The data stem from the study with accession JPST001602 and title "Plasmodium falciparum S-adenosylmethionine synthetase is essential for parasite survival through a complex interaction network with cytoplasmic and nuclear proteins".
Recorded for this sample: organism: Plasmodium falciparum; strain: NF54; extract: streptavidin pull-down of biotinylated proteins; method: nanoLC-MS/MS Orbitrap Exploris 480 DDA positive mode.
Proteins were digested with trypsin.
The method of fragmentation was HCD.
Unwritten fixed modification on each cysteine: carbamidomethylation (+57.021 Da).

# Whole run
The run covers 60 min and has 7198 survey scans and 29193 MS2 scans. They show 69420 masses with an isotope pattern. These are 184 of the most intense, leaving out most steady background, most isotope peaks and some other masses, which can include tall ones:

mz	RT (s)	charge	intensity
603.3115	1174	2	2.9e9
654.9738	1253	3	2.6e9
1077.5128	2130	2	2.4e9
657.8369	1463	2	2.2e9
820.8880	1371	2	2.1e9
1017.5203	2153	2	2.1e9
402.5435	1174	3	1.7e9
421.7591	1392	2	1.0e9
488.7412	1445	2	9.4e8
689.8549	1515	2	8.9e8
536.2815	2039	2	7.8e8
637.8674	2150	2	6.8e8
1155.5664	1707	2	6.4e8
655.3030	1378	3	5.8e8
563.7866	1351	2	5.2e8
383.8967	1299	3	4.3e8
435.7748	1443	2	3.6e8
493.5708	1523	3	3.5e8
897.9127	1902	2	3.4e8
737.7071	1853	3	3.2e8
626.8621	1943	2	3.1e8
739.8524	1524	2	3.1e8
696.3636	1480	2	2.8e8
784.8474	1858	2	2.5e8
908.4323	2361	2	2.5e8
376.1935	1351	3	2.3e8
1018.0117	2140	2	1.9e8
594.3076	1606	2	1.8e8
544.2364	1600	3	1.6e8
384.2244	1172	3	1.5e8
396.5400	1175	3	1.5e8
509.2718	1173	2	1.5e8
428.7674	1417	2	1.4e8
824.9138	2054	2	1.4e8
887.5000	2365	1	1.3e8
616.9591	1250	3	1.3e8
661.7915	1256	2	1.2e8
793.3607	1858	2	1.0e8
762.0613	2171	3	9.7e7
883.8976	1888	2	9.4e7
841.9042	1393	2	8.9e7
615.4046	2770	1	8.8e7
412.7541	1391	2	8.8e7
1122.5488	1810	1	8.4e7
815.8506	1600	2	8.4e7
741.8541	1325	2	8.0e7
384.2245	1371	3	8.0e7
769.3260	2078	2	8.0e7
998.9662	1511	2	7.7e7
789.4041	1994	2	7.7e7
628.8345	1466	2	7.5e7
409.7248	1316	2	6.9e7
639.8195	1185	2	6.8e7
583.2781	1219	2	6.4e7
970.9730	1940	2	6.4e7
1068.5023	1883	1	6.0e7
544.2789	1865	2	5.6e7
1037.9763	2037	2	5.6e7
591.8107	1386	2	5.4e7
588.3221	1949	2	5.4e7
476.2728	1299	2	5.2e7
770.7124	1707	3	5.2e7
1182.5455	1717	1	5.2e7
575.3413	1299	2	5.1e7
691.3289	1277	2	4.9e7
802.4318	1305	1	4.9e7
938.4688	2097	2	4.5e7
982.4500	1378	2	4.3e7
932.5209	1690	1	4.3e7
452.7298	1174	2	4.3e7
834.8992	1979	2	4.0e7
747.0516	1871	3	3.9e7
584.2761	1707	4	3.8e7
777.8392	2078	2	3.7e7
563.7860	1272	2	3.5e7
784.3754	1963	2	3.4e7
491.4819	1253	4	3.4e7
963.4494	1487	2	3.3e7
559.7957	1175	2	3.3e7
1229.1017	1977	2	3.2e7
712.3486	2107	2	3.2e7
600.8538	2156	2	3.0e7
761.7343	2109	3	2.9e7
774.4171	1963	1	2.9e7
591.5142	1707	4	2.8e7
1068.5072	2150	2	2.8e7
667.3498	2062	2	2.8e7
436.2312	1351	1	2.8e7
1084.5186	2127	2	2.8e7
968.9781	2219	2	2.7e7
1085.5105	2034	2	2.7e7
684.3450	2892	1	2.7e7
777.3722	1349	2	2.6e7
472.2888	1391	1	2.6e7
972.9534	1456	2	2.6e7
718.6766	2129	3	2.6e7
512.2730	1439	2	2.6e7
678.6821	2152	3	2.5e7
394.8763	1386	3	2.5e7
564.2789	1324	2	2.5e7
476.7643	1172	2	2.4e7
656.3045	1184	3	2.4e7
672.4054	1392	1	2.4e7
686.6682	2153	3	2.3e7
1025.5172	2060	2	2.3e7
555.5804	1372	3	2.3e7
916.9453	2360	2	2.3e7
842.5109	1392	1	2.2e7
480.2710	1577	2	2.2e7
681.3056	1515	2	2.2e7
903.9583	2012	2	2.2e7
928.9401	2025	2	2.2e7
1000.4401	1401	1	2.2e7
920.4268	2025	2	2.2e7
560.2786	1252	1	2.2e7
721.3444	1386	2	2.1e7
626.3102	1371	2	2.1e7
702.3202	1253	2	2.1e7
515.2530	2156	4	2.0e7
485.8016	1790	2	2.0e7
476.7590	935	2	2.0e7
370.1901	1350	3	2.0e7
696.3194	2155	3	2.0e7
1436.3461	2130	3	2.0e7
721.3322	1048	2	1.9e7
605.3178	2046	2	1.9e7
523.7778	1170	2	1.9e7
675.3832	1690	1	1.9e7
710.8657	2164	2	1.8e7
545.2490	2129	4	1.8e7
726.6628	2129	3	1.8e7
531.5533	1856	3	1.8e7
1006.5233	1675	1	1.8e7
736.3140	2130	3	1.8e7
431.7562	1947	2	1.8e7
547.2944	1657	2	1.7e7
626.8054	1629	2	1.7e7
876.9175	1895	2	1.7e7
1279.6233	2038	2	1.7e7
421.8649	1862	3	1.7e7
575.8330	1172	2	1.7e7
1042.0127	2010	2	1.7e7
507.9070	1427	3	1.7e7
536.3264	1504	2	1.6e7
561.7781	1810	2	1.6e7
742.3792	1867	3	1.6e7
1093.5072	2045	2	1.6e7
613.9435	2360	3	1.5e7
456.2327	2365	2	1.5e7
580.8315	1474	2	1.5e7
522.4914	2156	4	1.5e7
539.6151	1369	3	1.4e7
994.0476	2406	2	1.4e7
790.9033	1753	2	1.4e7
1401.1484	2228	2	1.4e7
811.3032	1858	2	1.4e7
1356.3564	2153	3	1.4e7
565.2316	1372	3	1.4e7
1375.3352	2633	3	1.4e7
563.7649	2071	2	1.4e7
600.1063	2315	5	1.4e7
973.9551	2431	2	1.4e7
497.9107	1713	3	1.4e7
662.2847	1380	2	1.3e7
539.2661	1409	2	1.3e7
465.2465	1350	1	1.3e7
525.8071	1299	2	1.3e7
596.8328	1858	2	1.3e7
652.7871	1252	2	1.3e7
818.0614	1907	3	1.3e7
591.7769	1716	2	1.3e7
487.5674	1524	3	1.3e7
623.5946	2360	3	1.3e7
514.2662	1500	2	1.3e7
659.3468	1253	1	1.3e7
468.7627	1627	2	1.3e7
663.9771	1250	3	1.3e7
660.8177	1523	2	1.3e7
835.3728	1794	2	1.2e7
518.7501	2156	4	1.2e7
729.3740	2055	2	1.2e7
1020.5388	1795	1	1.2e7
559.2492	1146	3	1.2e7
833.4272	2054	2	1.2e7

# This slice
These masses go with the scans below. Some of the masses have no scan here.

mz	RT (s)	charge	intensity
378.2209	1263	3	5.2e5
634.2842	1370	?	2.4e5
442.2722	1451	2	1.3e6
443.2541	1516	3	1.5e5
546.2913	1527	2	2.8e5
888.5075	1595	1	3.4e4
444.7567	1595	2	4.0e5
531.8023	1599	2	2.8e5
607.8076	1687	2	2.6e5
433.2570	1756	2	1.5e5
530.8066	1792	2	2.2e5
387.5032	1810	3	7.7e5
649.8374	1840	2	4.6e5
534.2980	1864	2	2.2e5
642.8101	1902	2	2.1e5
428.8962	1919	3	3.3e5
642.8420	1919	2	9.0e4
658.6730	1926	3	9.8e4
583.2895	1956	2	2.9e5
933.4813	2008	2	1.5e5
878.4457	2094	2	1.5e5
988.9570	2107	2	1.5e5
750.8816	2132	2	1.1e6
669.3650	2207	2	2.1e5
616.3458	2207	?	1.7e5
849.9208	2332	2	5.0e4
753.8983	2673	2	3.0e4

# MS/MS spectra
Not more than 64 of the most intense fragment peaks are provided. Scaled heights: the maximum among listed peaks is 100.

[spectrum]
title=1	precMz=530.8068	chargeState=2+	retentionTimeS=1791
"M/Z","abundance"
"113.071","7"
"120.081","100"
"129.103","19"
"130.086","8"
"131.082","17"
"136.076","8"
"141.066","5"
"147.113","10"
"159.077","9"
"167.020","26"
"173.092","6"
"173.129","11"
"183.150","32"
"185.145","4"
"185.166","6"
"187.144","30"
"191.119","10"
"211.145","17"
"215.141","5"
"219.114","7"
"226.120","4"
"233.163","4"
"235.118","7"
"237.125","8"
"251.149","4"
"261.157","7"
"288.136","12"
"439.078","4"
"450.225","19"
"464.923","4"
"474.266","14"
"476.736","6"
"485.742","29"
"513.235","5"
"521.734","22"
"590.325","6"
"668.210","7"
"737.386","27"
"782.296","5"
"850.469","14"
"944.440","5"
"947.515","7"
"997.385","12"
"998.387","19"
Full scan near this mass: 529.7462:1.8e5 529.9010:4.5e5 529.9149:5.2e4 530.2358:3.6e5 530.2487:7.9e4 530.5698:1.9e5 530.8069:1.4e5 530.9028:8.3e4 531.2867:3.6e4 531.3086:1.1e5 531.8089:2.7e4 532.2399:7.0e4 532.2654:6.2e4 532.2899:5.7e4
Hits:
- LPIFETVNK: 99%
Ion assignments:
y1	147.113
y2	261.157
y6	737.386
y7	850.469
y8	947.515
y8 2+	474.266
b2	211.145
y1-H2O	129.103
y1-NH3	130.086
a2	183.150
imm F	120.081

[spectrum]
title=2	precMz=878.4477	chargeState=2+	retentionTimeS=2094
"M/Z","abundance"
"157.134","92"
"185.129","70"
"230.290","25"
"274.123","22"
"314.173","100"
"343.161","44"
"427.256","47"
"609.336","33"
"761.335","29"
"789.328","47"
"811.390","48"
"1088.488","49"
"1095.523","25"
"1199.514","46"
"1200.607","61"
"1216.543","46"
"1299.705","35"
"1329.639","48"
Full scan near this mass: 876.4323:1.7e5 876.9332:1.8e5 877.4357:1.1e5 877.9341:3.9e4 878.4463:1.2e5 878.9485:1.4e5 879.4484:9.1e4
Hits:
- AIEILQNYSDSFEVK: 99%
Ion assignments:
y5	609.336
y7	811.390
y9	1088.488
y10	1216.543
y11	1329.639
b2	185.129
b3	314.173
b4	427.256
y10-NH3	1199.514
a2	157.134

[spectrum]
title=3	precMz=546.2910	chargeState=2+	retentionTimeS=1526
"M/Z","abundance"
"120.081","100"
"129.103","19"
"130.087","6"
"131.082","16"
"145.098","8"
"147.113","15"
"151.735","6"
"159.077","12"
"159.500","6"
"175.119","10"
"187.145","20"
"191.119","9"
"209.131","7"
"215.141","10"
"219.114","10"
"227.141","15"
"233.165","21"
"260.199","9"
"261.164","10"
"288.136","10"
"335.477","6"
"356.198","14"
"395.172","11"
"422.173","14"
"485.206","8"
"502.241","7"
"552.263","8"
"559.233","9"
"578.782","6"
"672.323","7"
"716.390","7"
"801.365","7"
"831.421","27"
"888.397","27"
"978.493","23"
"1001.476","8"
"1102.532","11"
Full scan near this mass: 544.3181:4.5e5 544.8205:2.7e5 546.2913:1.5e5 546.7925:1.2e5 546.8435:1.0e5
Hits:
- IFDNVNEIK: 90%
Ion assignments:
y1	147.113
y2	260.199
y6	716.390
y7	831.421
y8	978.493
b2	261.164
y1-H2O	129.103
y1-NH3	130.087
a2	233.165
imm F	120.081

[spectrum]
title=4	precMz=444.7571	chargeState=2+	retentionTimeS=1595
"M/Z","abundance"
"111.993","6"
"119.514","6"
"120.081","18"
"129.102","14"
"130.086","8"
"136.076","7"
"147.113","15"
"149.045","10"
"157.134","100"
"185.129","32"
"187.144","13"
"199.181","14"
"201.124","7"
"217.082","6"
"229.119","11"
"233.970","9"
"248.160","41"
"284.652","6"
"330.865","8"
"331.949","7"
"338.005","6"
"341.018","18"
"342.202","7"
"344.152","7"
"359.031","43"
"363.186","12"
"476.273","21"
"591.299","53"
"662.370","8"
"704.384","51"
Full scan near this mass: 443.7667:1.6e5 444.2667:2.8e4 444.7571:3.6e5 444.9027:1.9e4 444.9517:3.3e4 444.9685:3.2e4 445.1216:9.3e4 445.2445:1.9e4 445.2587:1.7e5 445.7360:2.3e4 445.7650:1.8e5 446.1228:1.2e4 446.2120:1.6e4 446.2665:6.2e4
Hits:
- ALIDIDTK: 99%
Ion assignments:
y1	147.113
y2	248.160
y3	363.186
y4	476.273
y5	591.299
y6	704.384
b2	185.129
y1-H2O	129.102
y1-NH3	130.086
a2	157.134
int ID-CO	201.124
int DT	217.082
int ID	229.119
int LID	342.202

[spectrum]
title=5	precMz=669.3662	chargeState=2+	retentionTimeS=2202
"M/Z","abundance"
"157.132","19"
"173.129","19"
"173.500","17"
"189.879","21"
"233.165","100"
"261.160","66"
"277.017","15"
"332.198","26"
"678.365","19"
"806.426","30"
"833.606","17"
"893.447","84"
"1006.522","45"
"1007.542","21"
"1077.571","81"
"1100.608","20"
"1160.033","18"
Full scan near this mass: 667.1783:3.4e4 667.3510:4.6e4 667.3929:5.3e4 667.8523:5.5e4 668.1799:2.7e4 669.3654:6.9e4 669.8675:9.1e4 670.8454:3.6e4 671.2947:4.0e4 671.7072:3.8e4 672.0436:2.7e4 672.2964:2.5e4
Hits:
- FLALSQNLFER: 99%
Ion assignments:
y5	678.365
y6	806.426
y7	893.447
y8	1006.522
y9	1077.571
b2	261.160
b3	332.198
a2	233.165

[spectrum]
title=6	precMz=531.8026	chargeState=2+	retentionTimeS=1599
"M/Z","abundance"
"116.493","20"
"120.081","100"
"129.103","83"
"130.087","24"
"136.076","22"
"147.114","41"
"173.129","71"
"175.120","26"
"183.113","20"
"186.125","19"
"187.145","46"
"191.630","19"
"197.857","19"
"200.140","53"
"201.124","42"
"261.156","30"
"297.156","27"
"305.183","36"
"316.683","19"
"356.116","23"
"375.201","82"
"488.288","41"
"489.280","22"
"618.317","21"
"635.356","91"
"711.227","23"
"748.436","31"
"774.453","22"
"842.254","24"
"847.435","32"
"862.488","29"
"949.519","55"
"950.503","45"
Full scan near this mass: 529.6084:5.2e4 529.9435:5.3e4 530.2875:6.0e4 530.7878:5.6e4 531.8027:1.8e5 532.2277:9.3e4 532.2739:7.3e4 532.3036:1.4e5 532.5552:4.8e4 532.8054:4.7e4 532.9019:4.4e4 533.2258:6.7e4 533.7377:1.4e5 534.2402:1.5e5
Hits:
- ISNIFINNK: 99%
Ion assignments:
y1	147.114
y2	261.156
y3	375.201
y4	488.288
y5	635.356
y6	748.436
y7	862.488
y8	949.519
b2	201.124
y1-H2O	129.103
y1-NH3	130.087
y5-NH3	618.317
b2-H2O	183.113
b3-H2O	297.156
a2	173.129
imm F	120.081

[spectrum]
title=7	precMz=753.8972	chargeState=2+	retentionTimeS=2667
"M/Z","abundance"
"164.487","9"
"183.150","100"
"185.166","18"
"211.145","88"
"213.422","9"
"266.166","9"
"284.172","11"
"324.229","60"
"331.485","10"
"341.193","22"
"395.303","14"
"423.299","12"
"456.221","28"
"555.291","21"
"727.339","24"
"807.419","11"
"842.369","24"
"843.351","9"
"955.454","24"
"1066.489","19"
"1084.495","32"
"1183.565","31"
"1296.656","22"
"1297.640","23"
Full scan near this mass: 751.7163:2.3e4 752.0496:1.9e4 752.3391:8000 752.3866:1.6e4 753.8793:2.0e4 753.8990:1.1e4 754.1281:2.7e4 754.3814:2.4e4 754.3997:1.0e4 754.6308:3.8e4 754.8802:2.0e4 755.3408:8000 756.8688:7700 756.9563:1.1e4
Hits: none found

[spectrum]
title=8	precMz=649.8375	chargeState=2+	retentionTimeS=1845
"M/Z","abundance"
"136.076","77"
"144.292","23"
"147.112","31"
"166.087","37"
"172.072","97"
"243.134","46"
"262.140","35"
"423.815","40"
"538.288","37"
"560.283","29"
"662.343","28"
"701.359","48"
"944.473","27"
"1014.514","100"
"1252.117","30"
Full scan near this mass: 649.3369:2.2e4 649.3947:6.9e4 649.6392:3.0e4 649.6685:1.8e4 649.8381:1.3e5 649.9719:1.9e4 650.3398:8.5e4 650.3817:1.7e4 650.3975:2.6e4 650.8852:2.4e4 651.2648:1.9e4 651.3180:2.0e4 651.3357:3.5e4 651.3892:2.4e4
Hits:
- GNIAEIYYLDK: 99%
Ion assignments:
y1	147.112
y2	262.140
y4	538.288
y8	1014.514
b2	172.072
int EI	243.134
imm Y	136.076

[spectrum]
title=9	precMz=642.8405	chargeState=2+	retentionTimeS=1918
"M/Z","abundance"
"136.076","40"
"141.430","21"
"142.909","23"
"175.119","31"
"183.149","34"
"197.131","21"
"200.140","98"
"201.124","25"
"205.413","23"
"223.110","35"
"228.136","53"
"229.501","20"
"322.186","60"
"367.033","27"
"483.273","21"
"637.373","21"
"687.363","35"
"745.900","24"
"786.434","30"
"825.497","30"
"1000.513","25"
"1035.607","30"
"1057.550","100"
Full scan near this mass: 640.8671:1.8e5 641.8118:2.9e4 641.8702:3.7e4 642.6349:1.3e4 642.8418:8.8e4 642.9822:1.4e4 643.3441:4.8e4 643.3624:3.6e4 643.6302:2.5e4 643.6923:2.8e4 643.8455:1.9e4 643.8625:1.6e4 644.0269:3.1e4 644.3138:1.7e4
Hits:
- NLGDVVLHDFR: 99%
Ion assignments:
y1	175.119
y2	322.186
y5	687.363
y6	786.434
y8	1000.513
y9	1057.550
b2	228.136
a2	200.140

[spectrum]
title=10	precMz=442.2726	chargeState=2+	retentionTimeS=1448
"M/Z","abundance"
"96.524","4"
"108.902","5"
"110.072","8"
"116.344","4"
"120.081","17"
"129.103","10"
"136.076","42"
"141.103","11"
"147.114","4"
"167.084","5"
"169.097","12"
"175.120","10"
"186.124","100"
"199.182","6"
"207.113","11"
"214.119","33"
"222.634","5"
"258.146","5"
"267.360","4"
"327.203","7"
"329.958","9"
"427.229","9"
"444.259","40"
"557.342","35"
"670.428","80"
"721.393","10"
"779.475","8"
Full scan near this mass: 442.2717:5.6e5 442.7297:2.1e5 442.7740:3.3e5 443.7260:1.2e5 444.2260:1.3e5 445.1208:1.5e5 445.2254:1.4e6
Hits:
- NVILPTAR: 98%
Ion assignments:
y1	175.120
y4	444.259
y4 2+	222.634
y5	557.342
y6	670.428
b2	214.119
b3	327.203
y4-NH3	427.229
a2	186.124

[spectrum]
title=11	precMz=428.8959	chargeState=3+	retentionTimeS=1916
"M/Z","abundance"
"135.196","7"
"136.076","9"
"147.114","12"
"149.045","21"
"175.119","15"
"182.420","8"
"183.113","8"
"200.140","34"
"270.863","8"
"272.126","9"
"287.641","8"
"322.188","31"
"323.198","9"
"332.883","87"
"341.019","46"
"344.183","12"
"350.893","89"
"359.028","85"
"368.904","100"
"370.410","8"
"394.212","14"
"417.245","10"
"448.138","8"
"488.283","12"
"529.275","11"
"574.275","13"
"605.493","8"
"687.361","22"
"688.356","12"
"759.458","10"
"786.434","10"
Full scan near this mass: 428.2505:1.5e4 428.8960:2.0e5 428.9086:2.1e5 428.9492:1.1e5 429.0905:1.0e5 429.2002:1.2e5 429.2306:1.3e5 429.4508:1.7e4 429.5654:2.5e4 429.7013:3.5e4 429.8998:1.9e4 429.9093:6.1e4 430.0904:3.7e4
Same neutral mass as scan 9, in a different charge state and at about the same time. Shared peaks include that scan's y1, y2, y5 and y6.
Hits:
- NLGDVVLHDFR: 99%
Ion assignments:
y1	175.119
y2	322.188
y4	574.275
y4 2+	287.641
y5	687.361
y5 2+	344.183
y6	786.434
y9 2+	529.275
a2	200.140
int GDV	272.126

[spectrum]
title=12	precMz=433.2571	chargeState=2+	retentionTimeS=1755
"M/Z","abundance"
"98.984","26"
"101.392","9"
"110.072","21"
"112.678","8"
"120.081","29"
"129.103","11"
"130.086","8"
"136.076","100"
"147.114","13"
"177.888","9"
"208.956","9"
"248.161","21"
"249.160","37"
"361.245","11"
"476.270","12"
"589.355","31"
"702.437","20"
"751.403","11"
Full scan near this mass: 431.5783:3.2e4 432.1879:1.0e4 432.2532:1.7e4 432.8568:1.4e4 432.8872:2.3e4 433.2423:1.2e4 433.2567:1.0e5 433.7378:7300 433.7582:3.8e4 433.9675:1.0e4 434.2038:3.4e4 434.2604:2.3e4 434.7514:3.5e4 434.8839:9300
Hits:
- YLLDITK: 95%
Ion assignments:
y1	147.114
y2	248.161
y3	361.245
y4	476.270
y5	589.355
y6	702.437
y1-H2O	129.103
y1-NH3	130.086
a2	249.160
imm Y	136.076

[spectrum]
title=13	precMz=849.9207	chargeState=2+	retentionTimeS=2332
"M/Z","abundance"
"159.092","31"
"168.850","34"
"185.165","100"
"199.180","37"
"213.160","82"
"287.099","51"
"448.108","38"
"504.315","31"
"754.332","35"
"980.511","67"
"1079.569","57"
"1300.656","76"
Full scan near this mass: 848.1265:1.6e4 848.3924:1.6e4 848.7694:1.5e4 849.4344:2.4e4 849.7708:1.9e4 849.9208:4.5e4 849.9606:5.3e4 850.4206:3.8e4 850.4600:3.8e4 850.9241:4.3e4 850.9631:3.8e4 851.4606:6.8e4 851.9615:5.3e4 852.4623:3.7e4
Hits:
- DGNLGYVLINFSCAR: 90%
Ion assignments:
y6	754.332
y8	980.511
y9	1079.569
b3	287.099

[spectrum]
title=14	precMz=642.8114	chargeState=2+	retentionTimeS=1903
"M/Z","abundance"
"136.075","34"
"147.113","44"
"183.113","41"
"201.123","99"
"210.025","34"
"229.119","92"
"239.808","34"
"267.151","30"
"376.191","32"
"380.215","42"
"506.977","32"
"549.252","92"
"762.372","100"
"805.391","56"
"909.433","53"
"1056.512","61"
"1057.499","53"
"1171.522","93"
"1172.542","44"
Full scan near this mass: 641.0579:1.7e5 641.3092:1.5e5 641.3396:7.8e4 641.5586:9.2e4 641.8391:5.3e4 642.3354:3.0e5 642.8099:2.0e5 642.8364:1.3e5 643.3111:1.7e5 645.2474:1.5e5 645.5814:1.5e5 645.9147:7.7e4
Hits:
- IDFFNVSEEGK: 99%
Ion assignments:
y1	147.113
y5	549.252
y7	762.372
y8	909.433
y9	1056.512
y10	1171.522
b2	229.119
b3	376.191
b7-H2O	805.391
a2	201.123

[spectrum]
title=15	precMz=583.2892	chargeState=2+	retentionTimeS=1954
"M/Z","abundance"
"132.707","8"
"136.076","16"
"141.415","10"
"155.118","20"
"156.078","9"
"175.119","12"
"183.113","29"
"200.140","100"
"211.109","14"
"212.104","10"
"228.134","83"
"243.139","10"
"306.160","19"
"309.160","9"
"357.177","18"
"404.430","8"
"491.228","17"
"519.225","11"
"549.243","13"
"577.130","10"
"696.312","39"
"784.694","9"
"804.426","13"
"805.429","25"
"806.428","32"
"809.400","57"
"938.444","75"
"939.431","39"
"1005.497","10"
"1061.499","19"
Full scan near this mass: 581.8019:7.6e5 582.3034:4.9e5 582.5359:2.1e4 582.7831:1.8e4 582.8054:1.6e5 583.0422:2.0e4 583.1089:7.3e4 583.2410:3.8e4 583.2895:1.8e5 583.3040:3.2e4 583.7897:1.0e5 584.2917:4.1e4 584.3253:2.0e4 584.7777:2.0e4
Hits:
- NLELFNEMR: 99%
Ion assignments:
y1	175.119
y2	306.160
y4	549.243
y5	696.312
y6	809.400
y7	938.444
b2	228.134
b3	357.177
b2-NH3	211.109
a2	200.140

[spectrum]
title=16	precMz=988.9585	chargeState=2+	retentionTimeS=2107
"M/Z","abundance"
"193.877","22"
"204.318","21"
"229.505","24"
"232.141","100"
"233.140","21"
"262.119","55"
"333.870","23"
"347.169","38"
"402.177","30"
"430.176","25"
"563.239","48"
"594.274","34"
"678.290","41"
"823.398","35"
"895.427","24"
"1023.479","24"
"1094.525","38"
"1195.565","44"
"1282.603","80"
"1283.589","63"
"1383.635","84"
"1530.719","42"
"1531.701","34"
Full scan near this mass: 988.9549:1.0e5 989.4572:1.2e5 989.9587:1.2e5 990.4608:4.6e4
Hits:
- FGGANFTSTAEAFISEN(deam)GR: 99%
Ion assignments:
y2	232.141
y3	347.169
y5	563.239
y7	823.398
y9	1023.479
y10	1094.525
y11	1195.565
y12	1282.603
y13	1383.635
y14	1530.719
b3	262.119
b6	594.274
b5-NH3	430.176
b7-NH3	678.290
b13-H2O	1283.589

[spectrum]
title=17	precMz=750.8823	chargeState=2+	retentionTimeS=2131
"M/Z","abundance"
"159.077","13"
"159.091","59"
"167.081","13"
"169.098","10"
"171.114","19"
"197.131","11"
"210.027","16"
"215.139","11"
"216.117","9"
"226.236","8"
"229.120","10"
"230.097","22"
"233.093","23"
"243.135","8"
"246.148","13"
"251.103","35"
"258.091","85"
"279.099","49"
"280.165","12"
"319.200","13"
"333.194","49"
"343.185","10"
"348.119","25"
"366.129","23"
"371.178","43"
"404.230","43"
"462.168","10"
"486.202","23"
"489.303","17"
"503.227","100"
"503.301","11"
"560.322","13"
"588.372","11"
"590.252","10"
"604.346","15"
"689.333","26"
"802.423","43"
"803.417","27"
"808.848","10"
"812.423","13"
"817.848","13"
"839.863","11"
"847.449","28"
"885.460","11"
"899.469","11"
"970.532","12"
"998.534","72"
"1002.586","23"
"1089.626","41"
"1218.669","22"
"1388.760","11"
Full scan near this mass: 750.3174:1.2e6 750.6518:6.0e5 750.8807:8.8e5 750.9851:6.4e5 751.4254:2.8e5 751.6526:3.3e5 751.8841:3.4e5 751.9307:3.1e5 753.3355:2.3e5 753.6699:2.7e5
Hits:
- KSDQMVLPVPCLN: 99%
Ion assignments:
y2	246.148
y4	503.227
y7	812.423
b5	590.252
b6	689.333
b7	802.423
b8	899.469
b9	998.534
y2-NH3	229.120
y4-NH3	486.202
int PCL	371.178
int SDQM	462.168

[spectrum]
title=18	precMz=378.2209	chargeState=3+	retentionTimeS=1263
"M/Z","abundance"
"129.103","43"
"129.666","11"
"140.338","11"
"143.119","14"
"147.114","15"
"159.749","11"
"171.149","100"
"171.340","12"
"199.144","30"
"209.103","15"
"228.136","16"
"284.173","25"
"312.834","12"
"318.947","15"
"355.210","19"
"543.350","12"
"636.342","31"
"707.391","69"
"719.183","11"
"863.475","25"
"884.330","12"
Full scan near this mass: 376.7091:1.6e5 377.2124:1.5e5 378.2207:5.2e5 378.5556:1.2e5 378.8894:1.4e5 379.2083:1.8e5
Hits: unassigned

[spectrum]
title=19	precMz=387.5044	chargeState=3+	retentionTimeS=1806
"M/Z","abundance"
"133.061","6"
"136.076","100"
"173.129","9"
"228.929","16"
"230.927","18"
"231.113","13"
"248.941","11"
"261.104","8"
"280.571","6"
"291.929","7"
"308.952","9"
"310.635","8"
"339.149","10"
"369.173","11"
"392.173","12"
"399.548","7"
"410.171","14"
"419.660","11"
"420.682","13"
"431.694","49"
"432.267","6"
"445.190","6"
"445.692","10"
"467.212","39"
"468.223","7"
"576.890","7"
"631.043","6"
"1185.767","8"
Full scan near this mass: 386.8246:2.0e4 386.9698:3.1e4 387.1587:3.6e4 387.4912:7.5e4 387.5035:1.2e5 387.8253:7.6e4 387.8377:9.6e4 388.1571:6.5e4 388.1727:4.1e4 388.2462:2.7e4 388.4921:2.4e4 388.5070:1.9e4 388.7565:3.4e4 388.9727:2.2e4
Hits: no peptide assigned

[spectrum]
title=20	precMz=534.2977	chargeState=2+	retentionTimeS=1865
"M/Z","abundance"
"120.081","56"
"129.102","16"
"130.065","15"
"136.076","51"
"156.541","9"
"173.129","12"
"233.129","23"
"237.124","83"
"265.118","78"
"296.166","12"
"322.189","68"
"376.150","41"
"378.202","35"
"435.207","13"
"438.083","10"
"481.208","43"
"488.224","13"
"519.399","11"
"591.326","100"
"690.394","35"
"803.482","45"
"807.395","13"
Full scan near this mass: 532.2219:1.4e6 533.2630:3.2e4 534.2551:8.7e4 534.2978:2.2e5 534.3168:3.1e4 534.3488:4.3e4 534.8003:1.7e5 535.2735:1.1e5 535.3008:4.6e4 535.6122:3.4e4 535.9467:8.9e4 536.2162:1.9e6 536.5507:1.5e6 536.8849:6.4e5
Hits:
- TYLVPTAFR: 98%
Ion assignments:
y2	322.189
y5	591.326
y5 2+	296.166
y6	690.394
y7	803.482
b2	265.118
b3	378.202
a2	237.124
imm F	120.081
imm Y	136.076

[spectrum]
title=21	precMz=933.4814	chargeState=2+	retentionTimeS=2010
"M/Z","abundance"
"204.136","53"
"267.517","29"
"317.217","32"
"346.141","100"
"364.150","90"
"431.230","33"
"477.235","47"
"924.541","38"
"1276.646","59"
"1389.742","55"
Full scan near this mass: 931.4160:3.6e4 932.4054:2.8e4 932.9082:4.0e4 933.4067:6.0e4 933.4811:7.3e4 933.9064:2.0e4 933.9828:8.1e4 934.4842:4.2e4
Hits:
- FSEILDNSTIENSVIGK: 90%
Ion assignments:
y2	204.136
y3	317.217
y12	1276.646
y13	1389.742
b3	364.150
b4	477.235
b3-H2O	346.141

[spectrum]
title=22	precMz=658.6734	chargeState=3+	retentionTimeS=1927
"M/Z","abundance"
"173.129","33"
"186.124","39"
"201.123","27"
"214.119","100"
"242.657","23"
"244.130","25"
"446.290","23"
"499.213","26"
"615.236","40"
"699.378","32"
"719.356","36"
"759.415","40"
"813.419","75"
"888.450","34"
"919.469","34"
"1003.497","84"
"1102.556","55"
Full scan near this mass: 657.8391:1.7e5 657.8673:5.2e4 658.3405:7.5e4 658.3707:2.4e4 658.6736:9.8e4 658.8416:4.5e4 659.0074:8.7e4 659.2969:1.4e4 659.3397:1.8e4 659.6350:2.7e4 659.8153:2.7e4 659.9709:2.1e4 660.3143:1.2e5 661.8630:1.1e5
Hits:
- KGDIDGLNLESLNMNVNK: 90%
Ion assignments:
y6	719.356
y8	919.469
b2	186.124
b7	699.378
b8	813.419
y2-NH3	244.130

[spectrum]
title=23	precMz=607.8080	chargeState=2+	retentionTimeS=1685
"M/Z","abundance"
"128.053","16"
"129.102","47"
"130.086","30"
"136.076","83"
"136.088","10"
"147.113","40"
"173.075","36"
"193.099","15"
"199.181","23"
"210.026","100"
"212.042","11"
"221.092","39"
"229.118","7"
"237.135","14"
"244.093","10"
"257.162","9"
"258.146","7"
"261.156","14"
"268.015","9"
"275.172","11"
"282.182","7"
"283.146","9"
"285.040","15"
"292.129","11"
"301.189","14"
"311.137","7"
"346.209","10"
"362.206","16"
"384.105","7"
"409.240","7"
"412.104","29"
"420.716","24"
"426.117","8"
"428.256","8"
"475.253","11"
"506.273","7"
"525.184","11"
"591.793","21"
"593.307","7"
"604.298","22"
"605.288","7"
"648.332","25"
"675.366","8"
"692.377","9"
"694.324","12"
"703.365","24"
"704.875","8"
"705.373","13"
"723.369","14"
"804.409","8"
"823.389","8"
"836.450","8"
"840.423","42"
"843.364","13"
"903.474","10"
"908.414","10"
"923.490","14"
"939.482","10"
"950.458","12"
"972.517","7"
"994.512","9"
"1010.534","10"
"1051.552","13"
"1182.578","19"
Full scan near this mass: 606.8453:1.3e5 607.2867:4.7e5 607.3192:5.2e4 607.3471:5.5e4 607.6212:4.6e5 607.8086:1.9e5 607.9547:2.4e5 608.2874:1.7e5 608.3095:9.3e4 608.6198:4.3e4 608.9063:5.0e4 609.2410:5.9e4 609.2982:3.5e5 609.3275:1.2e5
Hits:
- YGASLDFVTNK: 99%
Ion assignments:
y1	147.113
y2	261.156
y3	362.206
y6	723.369
y7	836.450
y8	923.490
y9	994.512
y10	1051.552
b2	221.092
b3	292.129
y1-H2O	129.102
y1-NH3	130.086
a2	193.099
int LDFV	475.253
imm Y	136.076

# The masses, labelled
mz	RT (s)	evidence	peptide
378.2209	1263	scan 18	unknown
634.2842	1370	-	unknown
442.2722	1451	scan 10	NVILPTAR
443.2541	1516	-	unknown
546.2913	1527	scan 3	IFDNVNEIK
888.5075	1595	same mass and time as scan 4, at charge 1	ALIDIDTK
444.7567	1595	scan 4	ALIDIDTK
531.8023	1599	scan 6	ISNIFINNK
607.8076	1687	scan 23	YGASLDFVTNK
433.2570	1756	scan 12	YLLDITK
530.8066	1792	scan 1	LPIFETVNK
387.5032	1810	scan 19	unknown
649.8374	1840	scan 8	GNIAEIYYLDK
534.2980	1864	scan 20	TYLVPTAFR
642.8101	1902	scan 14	IDFFNVSEEGK
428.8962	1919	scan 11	NLGDVVLHDFR
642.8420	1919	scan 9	NLGDVVLHDFR
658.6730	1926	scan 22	KGDIDGLNLESLNMNVNK
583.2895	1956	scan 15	NLELFNEMR
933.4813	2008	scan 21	FSEILDNSTIENSVIGK
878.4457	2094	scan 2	AIEILQNYSDSFEVK
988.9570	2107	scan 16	FGGANFTSTAEAFISEN(deam)GR
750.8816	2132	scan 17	KSDQMVLPVPCLN
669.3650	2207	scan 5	FLALSQNLFER
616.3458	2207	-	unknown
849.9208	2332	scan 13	DGNLGYVLINFSCAR
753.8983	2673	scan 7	unknown